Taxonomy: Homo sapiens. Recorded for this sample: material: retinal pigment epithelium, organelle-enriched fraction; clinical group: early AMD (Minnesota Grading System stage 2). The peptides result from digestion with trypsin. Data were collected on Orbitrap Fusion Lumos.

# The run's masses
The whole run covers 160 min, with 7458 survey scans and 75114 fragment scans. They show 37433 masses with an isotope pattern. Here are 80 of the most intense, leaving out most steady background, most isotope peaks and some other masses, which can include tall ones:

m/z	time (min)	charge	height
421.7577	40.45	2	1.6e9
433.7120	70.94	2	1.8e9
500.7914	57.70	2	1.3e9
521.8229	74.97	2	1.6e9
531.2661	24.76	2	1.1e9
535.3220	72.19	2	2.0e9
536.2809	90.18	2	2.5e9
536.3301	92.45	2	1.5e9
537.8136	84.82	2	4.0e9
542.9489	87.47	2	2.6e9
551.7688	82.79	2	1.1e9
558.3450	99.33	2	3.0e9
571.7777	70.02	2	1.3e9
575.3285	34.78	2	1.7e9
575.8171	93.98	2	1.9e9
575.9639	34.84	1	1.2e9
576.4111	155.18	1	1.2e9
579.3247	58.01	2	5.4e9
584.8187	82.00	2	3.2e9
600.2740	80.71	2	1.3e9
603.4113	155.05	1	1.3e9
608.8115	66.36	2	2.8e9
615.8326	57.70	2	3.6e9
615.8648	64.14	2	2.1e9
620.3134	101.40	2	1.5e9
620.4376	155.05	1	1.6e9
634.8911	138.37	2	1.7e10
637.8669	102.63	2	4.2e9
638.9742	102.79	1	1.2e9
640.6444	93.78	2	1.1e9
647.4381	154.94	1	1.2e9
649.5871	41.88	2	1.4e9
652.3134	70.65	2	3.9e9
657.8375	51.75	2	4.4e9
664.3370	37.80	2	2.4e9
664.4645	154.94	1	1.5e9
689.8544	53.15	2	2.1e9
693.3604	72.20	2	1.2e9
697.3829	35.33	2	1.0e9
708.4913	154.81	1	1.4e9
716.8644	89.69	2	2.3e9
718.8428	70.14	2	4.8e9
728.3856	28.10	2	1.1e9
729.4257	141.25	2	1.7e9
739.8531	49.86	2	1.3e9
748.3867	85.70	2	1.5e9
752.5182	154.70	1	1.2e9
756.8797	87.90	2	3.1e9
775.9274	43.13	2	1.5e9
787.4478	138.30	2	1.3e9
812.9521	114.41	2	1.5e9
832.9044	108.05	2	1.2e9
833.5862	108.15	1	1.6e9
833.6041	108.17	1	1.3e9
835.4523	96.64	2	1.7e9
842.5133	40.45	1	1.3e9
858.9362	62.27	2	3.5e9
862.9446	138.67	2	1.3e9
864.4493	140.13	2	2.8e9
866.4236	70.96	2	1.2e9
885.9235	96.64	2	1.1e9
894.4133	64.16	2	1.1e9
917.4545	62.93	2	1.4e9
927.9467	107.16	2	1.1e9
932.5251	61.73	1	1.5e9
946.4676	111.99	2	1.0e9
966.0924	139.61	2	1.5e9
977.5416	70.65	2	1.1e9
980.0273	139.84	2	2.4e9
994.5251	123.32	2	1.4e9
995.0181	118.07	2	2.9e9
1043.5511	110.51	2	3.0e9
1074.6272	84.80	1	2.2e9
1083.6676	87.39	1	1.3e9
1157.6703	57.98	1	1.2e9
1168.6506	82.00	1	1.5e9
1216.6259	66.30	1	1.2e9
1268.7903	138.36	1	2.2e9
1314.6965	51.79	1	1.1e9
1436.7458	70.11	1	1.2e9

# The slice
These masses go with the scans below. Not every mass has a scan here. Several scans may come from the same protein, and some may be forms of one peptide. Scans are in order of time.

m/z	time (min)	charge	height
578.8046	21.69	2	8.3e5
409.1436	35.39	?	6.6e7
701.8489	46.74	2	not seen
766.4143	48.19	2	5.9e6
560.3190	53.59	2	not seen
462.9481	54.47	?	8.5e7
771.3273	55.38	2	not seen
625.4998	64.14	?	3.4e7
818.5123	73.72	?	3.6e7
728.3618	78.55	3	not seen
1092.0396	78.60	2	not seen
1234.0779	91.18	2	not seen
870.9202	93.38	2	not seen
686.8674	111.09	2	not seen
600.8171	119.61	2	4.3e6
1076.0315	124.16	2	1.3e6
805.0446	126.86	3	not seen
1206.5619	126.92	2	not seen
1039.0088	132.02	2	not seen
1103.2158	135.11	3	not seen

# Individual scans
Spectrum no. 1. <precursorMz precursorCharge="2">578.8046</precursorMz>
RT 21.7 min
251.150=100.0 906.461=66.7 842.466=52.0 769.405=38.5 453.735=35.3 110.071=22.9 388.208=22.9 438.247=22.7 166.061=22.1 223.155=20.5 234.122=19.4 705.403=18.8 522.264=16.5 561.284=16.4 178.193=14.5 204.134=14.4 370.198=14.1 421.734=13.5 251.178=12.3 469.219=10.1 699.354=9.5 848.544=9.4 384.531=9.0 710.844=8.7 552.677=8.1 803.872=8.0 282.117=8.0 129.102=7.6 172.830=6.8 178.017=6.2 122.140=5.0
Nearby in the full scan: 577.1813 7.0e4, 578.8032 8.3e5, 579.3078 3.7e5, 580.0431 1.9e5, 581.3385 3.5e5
Explained peaks: 204.134 (y2) | 438.247 (y4) | 769.405 (y7) | 906.461 (y8) | 453.735 (y8++) | 522.264 (y9++) | 251.150 (b2) | 388.208 (b3) | 129.102 (y1-H2O) | 705.403 (y7-CH4SO) | 842.466 (y8-CH4SO) | 421.734 (y8-CH4SO++) | 370.198 (b3-H2O) | 223.155 (a2) | 110.071 (immonium H)
ID: LHHALM[Oxidation]PHGK (confidence 0.99)

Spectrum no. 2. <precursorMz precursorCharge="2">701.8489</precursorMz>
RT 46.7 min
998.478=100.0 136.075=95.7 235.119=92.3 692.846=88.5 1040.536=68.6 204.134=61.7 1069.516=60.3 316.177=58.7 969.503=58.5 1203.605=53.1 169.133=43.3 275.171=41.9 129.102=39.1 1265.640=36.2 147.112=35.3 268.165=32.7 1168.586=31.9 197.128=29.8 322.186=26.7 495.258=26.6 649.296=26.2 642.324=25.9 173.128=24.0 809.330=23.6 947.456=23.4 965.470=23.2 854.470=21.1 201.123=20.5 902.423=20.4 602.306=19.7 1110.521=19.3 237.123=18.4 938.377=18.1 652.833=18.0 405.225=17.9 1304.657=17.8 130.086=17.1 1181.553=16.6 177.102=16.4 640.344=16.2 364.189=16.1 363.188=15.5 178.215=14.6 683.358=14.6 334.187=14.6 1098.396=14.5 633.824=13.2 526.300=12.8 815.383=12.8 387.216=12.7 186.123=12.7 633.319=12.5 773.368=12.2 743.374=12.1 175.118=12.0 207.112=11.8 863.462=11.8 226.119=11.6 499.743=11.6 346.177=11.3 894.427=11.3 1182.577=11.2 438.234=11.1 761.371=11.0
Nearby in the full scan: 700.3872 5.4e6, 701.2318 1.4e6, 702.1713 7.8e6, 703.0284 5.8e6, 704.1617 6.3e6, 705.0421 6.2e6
Explained peaks: 147.112 (y1) | 204.134 (y2) | 275.171 (y3) | 438.234 (y4) | 495.258 (y5) | 642.324 (y6) | 773.368 (y7) | 998.478 (y9) | 499.743 (y9++) | 1069.516 (y10) | 1168.586 (y11) | 1265.640 (y12) | 633.319 (y12++) | 235.119 (b2) | 334.187 (b3) | 405.225 (b4) | 761.371 (b7) | 965.470 (b9) | 129.102 (y1-H2O) | 130.086 (y1-NH3) | 186.123 (y2-H2O) | 316.177 (b3-H2O) | 387.216 (b4-H2O) | 743.374 (b7-H2O) | 947.456 (b9-H2O) | 1110.521 (b10-H2O) | 1181.553 (b11-H2O) | 692.846 (parent-H2O++) | 169.133 (internal PV-CO) | 197.128 (internal PV) | 226.119 (internal PQ) | 268.165 (internal PVA) | 136.075 (immonium Y) | 633.824 (y12++ M+1)
ID: HPVAPQMFGYAGK (confidence 0.99)

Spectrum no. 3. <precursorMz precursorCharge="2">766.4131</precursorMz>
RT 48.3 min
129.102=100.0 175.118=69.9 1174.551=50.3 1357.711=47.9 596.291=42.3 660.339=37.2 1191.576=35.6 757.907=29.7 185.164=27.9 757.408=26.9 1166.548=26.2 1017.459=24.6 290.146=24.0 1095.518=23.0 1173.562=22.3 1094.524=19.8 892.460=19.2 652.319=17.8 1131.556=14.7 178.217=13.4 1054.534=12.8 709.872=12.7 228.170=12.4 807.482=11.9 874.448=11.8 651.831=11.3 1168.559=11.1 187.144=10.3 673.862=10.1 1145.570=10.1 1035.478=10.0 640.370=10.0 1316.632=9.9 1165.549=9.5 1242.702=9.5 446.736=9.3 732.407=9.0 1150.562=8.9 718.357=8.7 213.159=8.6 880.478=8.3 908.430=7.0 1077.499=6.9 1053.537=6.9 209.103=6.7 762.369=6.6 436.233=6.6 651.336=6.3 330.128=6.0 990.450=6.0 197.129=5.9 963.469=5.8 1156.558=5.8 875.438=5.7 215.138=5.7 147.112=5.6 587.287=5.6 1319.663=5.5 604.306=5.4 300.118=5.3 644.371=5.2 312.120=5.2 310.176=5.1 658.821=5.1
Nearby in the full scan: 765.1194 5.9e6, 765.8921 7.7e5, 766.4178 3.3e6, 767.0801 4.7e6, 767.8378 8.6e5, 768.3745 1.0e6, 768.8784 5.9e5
Explained peaks: 175.118 (y1) | 290.146 (y2) | 892.460 (y7) | 446.736 (y7++) | 1094.524 (y9) | 1191.576 (y10) | 596.291 (y10++) | 1319.663 (y11) | 660.339 (y11++) | 709.872 (y12++) | 213.159 (b2) | 640.370 (b6) | 1357.711 (b12) | 874.448 (y7-H2O) | 875.438 (y7-NH3) | 1077.499 (y9-NH3) | 1173.562 (y10-H2O) | 1174.551 (y10-NH3) | 587.287 (y10-H2O++) | 651.336 (y11-H2O++) | 651.831 (y11-NH3++) | 185.164 (a2) | 757.408 (parent-H2O++) | 757.907 (parent-NH3++) | 228.170 (internal VK) | 300.118 (internal PSD) | 1095.518 (y9 M+1)
ID: IVKPSDIFGREDR (confidence 0.99)

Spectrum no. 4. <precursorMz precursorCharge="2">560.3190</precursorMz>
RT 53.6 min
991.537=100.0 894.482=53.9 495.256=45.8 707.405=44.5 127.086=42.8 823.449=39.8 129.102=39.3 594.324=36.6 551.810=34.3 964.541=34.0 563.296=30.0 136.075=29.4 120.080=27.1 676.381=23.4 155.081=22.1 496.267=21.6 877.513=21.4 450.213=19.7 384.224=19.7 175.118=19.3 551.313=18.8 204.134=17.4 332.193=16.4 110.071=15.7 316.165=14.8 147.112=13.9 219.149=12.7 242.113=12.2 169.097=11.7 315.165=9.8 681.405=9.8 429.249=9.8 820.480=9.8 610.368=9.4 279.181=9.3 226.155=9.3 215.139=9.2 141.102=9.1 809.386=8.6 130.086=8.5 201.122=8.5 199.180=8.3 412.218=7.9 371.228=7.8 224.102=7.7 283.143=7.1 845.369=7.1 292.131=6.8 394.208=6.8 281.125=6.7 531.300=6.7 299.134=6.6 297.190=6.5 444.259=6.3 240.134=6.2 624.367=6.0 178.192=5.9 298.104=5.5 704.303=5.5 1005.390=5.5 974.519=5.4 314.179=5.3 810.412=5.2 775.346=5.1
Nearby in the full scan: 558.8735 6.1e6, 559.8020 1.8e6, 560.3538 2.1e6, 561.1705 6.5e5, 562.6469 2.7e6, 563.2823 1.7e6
Explained peaks: 175.118 (y1) | 450.213 (y4) | 563.296 (y5) | 676.381 (y6) | 823.449 (y7) | 894.482 (y8) | 991.537 (y9) | 496.267 (y9++) | 226.155 (b2) | 297.190 (b3) | 444.259 (b4) | 974.519 (y9-NH3) | 551.313 (parent-H2O++) | 551.810 (parent-NH3++) | 316.165 (internal PAF) | 371.228 (internal ILGS) | 429.249 (internal PAFI) | 120.080 (immonium F)
ID: KPAFILGSMR (confidence 0.99)
Probably co-isolated: GPSGLLVYQGK, charge 2, m/z 559.81; its peaks: 147.112 (y1) | 155.081 (b2) | 204.134 (y2) | 242.113 (b3) | 299.134 (b4) | 332.193 (y3) | 412.218 (b5) | 495.256 (y4) | 594.324 (y5) | 624.367 (b7) | 707.405 (y6) | 877.513 (y8) | 964.541 (y9)

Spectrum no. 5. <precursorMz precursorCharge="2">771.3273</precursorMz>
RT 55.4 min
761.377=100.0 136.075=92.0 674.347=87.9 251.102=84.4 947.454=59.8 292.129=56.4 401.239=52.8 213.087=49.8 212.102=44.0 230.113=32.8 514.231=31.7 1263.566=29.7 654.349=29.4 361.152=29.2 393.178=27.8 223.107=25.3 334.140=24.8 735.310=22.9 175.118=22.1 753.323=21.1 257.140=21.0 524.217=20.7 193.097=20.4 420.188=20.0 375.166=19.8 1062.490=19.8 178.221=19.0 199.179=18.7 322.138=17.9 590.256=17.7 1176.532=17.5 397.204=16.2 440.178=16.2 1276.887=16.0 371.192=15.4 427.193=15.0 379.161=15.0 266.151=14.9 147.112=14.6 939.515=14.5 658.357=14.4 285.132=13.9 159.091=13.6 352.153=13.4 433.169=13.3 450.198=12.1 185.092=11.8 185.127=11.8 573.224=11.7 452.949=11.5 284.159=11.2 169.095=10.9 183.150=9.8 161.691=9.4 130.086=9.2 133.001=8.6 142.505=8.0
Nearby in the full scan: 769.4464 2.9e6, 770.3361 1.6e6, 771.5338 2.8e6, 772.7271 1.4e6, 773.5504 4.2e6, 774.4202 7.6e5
Explained peaks: 175.118 (y1) | 674.347 (y6) | 761.377 (y7) | 947.454 (y8) | 1062.490 (y9) | 1176.532 (y10) | 1263.566 (y11) | 251.102 (a2) | 136.075 (immonium Y) | 159.091 (immonium W)
ID: DYSNDWSPSDTVR (confidence 0.99)

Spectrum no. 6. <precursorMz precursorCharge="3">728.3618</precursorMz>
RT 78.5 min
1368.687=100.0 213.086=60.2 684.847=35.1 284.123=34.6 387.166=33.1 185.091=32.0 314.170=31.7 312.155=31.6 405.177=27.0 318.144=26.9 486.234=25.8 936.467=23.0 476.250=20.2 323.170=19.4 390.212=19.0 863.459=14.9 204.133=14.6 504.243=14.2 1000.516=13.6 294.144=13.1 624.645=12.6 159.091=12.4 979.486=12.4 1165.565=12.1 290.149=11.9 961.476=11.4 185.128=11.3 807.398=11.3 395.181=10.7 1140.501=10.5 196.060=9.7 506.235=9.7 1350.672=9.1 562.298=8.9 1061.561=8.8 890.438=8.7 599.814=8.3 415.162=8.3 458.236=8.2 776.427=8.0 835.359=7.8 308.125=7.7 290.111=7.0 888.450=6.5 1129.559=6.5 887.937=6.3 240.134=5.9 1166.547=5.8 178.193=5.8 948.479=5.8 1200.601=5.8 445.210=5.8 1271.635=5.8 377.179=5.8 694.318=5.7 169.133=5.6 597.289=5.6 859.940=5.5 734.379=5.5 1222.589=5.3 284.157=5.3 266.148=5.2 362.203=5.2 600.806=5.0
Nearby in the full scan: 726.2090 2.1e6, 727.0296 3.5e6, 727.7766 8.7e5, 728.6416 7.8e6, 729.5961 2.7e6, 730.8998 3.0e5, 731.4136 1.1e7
Explained peaks: 204.133 (y2) | 390.212 (y3) | 562.298 (y5) | 776.427 (y7) | 863.459 (y8) | 1000.516 (y9) | 1129.559 (y10) | 1200.601 (y11) | 600.806 (y11++) | 1271.635 (y12) | 1368.687 (y13) | 684.847 (y13++) | 734.379 (y14++) | 887.937 (y17++) | 936.467 (y18++) | 624.645 (y18+++) | 213.086 (b2) | 312.155 (b3) | 1350.672 (y13-H2O) | 294.144 (b3-H2O) | 185.091 (a2) | 284.157 (a3) | 240.134 (internal PAA) | 290.111 (internal GYS-H2O) | 308.125 (internal GYS) | 318.144 (internal PGY) | 405.177 (internal PGYS) | 504.243 (internal PGYSV) | 506.235 (internal PAAEH) | 159.091 (immonium W)
ID: DPVPGYSVPAAEHSTITAWGK (confidence 0.99)

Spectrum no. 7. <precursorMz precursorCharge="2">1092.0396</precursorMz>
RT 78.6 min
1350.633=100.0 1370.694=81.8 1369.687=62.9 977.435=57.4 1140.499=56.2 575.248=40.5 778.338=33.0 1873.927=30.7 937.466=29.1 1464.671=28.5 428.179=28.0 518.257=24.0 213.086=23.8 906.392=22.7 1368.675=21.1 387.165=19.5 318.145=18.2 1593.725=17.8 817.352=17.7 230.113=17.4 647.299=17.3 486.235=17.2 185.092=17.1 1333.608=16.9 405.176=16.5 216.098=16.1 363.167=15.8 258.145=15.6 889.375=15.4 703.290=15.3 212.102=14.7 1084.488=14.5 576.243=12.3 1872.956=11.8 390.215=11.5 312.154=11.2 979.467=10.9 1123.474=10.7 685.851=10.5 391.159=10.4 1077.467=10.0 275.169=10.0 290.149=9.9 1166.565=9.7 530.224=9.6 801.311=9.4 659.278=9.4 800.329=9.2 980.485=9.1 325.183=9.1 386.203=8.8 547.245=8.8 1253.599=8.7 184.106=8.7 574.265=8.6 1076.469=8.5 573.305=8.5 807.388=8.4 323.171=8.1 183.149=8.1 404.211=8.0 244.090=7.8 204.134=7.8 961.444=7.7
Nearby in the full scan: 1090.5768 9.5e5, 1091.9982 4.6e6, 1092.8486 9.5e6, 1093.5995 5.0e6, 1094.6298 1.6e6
Same neutral mass as scan 6, in a different charge state and at about the same time. Recurring here: scan 6's b2, b3, y2, y3 and y13.
Explained peaks: 204.134 (y2) | 390.215 (y3) | 1368.675 (y13) | 213.086 (b2) | 312.154 (b3) | 185.092 (a2)
ID: DPVPGYSVPAAEHSTITAWGK (confidence 0.90)
Probably co-isolated: QTTNFENPIYAQMENEQK, charge 2, m/z 1092.99; its peaks: 230.113 (b2) | 275.169 (y2) | 404.211 (y3) | 518.257 (y4) | 647.299 (y5) | 778.338 (y6) | 906.392 (y7) | 977.435 (y8) | 1140.499 (y9) | 1350.633 (y11) | 1464.671 (y12) | 1593.725 (y13)

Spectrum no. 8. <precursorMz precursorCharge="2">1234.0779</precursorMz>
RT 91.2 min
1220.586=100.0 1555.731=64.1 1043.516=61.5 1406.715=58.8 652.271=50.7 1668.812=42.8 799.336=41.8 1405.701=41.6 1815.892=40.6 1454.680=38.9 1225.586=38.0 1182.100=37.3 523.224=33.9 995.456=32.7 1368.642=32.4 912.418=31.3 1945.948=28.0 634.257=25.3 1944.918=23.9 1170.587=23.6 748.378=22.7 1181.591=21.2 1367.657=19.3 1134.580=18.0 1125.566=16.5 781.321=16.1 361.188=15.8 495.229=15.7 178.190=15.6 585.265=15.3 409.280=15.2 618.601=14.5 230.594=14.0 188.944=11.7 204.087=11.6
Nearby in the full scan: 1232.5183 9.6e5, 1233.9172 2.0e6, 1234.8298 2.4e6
Explained peaks: 361.188 (y3) | 1220.586 (y11) | 1367.657 (y12) | 1454.680 (y13) | 1555.731 (y14) | 1668.812 (y15) | 1815.892 (y16) | 1944.918 (y17) | 523.224 (b5) | 652.271 (b6) | 799.336 (b7) | 912.418 (b8) | 634.257 (b6-H2O) | 781.321 (b7-H2O) | 995.456 (b9-H2O) | 495.229 (a5)
ID: EANAHEFITSFPEGYNTVVGER (confidence 0.90)

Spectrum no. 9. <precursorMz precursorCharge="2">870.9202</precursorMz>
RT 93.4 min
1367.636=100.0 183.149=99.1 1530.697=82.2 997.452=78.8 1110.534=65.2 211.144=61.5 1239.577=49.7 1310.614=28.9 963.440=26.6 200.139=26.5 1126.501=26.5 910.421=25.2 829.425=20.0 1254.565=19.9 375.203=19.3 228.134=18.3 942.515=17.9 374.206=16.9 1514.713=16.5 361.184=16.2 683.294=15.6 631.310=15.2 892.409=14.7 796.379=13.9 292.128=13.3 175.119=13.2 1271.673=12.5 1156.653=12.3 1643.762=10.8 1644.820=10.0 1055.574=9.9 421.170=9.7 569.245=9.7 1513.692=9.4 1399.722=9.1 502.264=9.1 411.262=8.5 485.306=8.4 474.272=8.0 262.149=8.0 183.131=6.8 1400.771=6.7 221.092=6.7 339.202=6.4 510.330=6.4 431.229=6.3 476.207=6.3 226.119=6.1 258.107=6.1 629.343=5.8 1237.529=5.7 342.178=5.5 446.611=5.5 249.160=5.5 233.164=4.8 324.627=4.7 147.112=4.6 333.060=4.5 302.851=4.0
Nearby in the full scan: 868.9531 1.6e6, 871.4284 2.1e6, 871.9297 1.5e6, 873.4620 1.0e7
Explained peaks: 175.119 (y1) | 262.149 (y2) | 569.245 (y4) | 683.294 (y5) | 796.379 (y6) | 910.421 (y7) | 997.452 (y8) | 1110.534 (y9) | 1239.577 (y10) | 1310.614 (y11) | 1367.636 (y12) | 1530.697 (y13) | 1643.762 (y14) | 211.144 (b2) | 374.206 (b3) | 431.229 (b4) | 502.264 (b5) | 631.310 (b6) | 892.409 (y7-H2O) | 1513.692 (y13-NH3) | 183.149 (a2) | 474.272 (a5) | 200.139 (internal NL-CO) | 221.092 (internal YG) | 228.134 (internal NL) | 258.107 (internal GAE) | 292.128 (internal YGA) | 342.178 (internal NLN) | 421.170 (internal YGAE)
ID: PLYGAELSNLNC[Carbamidomethyl]FSR (confidence 0.99)

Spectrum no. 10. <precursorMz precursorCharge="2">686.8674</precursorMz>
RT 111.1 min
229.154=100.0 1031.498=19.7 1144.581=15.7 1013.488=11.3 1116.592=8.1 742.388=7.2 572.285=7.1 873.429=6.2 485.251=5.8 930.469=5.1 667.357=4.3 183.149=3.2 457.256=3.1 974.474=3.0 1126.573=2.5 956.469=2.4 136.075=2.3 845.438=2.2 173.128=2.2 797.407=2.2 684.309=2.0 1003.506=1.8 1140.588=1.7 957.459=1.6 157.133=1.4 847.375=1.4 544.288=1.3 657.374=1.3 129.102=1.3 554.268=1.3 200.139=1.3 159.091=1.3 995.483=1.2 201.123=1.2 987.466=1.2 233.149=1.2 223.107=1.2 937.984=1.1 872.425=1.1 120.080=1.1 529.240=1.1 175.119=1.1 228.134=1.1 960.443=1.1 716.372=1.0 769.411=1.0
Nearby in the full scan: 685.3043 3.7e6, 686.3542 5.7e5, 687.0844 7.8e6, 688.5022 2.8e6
Explained peaks: 229.154 (y2) | 485.251 (b4) | 572.285 (b5) | 742.388 (b7) | 873.429 (b8) | 974.474 (b9) | 1031.498 (b10) | 1144.581 (b11) | 554.268 (b5-H2O) | 667.357 (b6-H2O) | 956.469 (b9-H2O) | 1013.488 (b10-H2O) | 1126.573 (b11-H2O) | 157.133 (a2) | 457.256 (a4) | 544.288 (a5) | 845.438 (a8) | 1003.506 (a10) | 1116.592 (a11) | 173.128 (internal SL-CO) | 201.123 (internal SL) | 136.075 (immonium Y)
ID: AIYHSLGMTGIPI (confidence 0.99)

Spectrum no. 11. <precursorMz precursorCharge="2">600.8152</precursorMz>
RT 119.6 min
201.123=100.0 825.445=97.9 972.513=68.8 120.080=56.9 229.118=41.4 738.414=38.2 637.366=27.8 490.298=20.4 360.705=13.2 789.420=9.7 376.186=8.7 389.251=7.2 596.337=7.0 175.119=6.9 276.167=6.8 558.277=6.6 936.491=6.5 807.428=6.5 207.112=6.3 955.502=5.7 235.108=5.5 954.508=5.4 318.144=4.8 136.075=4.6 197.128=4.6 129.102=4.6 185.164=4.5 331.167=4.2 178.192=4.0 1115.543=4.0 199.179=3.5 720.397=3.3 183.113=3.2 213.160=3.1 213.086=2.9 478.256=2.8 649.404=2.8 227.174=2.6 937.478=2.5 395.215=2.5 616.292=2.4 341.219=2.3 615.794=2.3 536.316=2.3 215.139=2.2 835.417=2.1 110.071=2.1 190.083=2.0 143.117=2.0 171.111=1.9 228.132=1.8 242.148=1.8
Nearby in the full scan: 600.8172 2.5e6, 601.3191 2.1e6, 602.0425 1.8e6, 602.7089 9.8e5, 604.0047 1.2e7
Explained peaks: 175.119 (y1) | 276.167 (y2) | 389.251 (y3) | 490.298 (y4) | 637.366 (y5) | 738.414 (y6) | 825.445 (y7) | 972.513 (y8) | 229.118 (b2) | 376.186 (b3) | 720.397 (y6-H2O) | 360.705 (y6-H2O++) | 807.428 (y7-H2O) | 954.508 (y8-H2O) | 201.123 (a2) | 197.128 (internal TI-H2O) | 207.112 (internal FS-CO) | 215.139 (internal TI) | 235.108 (internal FS) | 120.080 (immonium F)
ID: DLFSTFTITR (confidence 0.99)

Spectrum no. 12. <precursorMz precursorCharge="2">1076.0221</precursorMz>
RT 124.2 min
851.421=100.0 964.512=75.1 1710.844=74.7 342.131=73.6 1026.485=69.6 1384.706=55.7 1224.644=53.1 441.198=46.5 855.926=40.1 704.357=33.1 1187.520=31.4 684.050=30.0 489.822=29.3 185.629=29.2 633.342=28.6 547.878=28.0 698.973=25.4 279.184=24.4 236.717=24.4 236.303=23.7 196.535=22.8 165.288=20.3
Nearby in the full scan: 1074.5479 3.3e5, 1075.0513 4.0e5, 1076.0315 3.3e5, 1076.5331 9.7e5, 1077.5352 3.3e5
Explained peaks: 704.357 (y6) | 851.421 (y7) | 964.512 (y8) | 1224.644 (y10) | 1384.706 (y11) | 1710.844 (y14) | 855.926 (y14++) | 1026.485 (y17++) | 441.198 (b4) | 1187.520 (b10) | 342.131 (internal PED)
ID: VPEDPTQC[Carbamidomethyl]FLLFANQTE[Methyl]K (confidence 0.35); or something else (confidence 0.65)

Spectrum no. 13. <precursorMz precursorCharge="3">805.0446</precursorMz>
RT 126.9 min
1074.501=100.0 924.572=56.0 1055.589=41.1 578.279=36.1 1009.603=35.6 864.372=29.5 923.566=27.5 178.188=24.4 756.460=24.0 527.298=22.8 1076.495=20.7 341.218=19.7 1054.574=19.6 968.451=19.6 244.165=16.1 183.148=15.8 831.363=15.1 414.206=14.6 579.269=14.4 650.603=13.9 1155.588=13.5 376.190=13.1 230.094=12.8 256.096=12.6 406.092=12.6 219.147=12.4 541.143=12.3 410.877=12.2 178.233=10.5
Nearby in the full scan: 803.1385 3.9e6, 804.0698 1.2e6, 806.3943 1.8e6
Explained peaks: 244.165 (y2) | 864.372 (y8) | 1074.501 (y10) | 376.190 (b3) | 968.451 (b8) | 219.147 (a2)
ID: VFEYMALNPC[Carbamidomethyl]IPLSGGC[Carbamidomethyl]C[Carbamidomethyl]VPK via the M+1 peak (confidence 0.90)

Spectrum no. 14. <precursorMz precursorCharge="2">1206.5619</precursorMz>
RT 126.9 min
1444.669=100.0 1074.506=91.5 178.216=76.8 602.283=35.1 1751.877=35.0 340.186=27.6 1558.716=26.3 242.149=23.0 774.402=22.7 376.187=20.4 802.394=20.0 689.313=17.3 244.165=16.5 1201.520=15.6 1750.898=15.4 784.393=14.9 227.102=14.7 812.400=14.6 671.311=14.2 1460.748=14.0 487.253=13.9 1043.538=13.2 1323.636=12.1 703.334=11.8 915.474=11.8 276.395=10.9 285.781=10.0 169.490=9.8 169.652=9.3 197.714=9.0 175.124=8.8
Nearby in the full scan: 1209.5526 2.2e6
Explained peaks: 244.165 (y2) | 1074.506 (y10) | 1444.669 (y13) | 1558.716 (y14) | 376.187 (b3)
ID: VFEYMALNPC[Carbamidomethyl]IPLSGGC[Carbamidomethyl]C[Carbamidomethyl]VPK (confidence 0.90)

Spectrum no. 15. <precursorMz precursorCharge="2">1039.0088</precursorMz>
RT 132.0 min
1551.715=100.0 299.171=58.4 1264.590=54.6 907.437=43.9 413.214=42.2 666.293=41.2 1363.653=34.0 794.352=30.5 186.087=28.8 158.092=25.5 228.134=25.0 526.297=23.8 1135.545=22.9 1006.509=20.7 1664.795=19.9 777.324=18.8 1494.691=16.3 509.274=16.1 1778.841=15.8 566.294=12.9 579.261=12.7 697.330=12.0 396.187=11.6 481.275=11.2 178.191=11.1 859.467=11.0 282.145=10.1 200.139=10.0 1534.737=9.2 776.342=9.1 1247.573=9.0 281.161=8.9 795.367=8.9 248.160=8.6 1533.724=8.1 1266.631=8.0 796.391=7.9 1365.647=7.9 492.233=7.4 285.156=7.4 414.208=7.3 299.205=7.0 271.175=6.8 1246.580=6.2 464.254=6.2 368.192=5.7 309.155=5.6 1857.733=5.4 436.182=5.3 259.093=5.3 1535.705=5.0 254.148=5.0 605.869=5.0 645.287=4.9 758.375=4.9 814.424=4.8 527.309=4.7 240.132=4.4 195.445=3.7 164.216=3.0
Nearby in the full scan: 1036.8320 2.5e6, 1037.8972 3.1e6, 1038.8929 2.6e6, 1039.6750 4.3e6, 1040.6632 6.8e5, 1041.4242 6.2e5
Explained peaks: 248.160 (y2) | 492.233 (y4) | 579.261 (y5) | 666.293 (y6) | 794.352 (y7) | 907.437 (y8) | 1006.509 (y9) | 1135.545 (y10) | 1264.590 (y11) | 1363.653 (y12) | 1494.691 (y13) | 1551.715 (y14) | 1664.795 (y15) | 1778.841 (y16) | 186.087 (b2) | 299.171 (b3) | 413.214 (b4) | 526.297 (b5) | 776.342 (y7-H2O) | 777.324 (y7-NH3) | 1246.580 (y11-H2O) | 1247.573 (y11-NH3) | 1533.724 (y14-H2O) | 281.161 (b3-H2O) | 282.145 (b3-NH3) | 396.187 (b4-NH3) | 509.274 (b5-NH3) | 566.294 (b6-NH3) | 697.330 (b7-NH3) | 796.391 (b8-NH3) | 1266.631 (b12-NH3) | 158.092 (a2) | 271.175 (a3) | 200.139 (internal LN-CO) | 228.134 (internal LN) | 259.093 (internal EE) | 285.156 (internal NIG) | 1534.737 (y14-H2O M+1)
ID: NALNIGMVEEVLQSSDETK (confidence 0.99)

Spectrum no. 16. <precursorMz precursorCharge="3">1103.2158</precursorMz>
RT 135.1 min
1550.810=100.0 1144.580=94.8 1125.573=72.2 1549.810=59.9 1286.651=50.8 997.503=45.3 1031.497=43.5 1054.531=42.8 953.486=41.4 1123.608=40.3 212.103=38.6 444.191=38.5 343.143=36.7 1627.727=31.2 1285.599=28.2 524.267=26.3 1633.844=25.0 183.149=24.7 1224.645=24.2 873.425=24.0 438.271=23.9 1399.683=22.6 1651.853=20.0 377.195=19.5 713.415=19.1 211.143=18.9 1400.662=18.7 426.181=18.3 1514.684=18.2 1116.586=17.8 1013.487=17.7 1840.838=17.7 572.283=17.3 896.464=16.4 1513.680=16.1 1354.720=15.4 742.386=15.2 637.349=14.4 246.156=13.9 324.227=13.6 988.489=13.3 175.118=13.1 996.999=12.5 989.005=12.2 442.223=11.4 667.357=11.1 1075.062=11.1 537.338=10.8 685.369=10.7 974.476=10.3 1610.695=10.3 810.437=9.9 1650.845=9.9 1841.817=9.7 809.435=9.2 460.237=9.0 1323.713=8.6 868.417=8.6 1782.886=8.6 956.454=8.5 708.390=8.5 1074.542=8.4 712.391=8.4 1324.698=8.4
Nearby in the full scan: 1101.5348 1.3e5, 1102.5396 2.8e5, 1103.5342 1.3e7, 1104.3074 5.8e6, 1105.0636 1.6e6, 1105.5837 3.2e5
Relative to scan 10, this peptide measures about 1934.91 Da heavier. The peaks in common include scan 10's b5, b7, b8, b9, b10 and b11.
Explained peaks: 175.118 (y1) | 246.156 (y2) | 377.195 (y3) | 524.267 (y4) | 637.349 (y5) | 708.390 (y6) | 809.435 (y7) | 896.464 (y8) | 953.486 (y9) | 1054.531 (y10) | 1125.573 (y11) | 1285.599 (y12) | 1513.680 (y14) | 1627.727 (y15) | 1840.838 (y17) | 572.283 (b5) | 685.369 (b6) | 742.386 (b7) | 873.425 (b8) | 974.476 (b9) | 1031.497 (b10) | 1144.580 (b11) | 1354.720 (b13) | 1610.695 (y15-NH3) | 667.357 (b6-H2O) | 956.454 (b9-H2O) | 1013.487 (b10-H2O) | 1116.586 (a11) | 183.149 (internal IP-CO) | 211.143 (internal IP) | 324.227 (internal IPI) | 438.271 (internal PIIN) | 537.338 (internal PIINV) | 1514.684 (y14 M+1)
ID: AIYHSLGMTGIPIINVNNNC[Carbamidomethyl]ATGSTALFMAR (confidence 0.99)

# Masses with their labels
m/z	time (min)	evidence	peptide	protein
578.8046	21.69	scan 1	LHHALM[Oxidation]PHGK	NDUFA9
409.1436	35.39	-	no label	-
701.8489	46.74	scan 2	HPVAPQMFGYAGK	SCP2
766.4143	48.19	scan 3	IVKPSDIFGREDR	NDUFA9
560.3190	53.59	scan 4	KPAFILGSMR	PLA2G6
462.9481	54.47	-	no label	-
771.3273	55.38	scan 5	DYSNDWSPSDTVR	VIPAS39
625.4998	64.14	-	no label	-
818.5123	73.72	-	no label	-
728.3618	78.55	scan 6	DPVPGYSVPAAEHSTITAWGK	NAMPT
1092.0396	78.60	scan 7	DPVPGYSVPAAEHSTITAWGK	NAMPT
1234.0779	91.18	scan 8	EANAHEFITSFPEGYNTVVGER	ABCB8
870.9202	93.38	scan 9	PLYGAELSNLNC[Carbamidomethyl]FSR	CHRNA3
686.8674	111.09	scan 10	AIYHSLGMTGIPI	SCP2
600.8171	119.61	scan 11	DLFSTFTITR	MAN2B1
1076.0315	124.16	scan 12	VPEDPTQC[Carbamidomethyl]FLLFANQTE[Methyl]K (only a guess)	CYB5R1, if the peptide is right
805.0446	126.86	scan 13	VFEYMALNPC[Carbamidomethyl]IPLSGGC[Carbamidomethyl]C[Carbamidomethyl]VPK via the M+1 peak	ABCB8
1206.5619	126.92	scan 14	VFEYMALNPC[Carbamidomethyl]IPLSGGC[Carbamidomethyl]C[Carbamidomethyl]VPK	ABCB8
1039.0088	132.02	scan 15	NALNIGMVEEVLQSSDETK	ECHDC1
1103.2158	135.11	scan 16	AIYHSLGMTGIPIINVNNNC[Carbamidomethyl]ATGSTALFMAR	SCP2

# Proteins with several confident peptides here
- Scans 1 and 3: 2 peptides of NADH dehydrogenase [ubiquinone] 1 alpha subcomplex subunit 9, mitochondrial (NDUFA9, Q16795). These scans cover residues 36-45 and 200-212 of its 377 residues.
- Scans 2, 10 and 16: 3 peptides of Sterol carrier protein 2 (SCP2, P22307). These scans cover residues 75-105 and 156-168 of its 547 residues.
- Scans 8, 13 and 14: 2 peptides of Mitochondrial potassium channel ATP-binding subunit (ABCB8, Q9NUT2). These scans cover residues 445-465 and 587-608 of its 735 residues.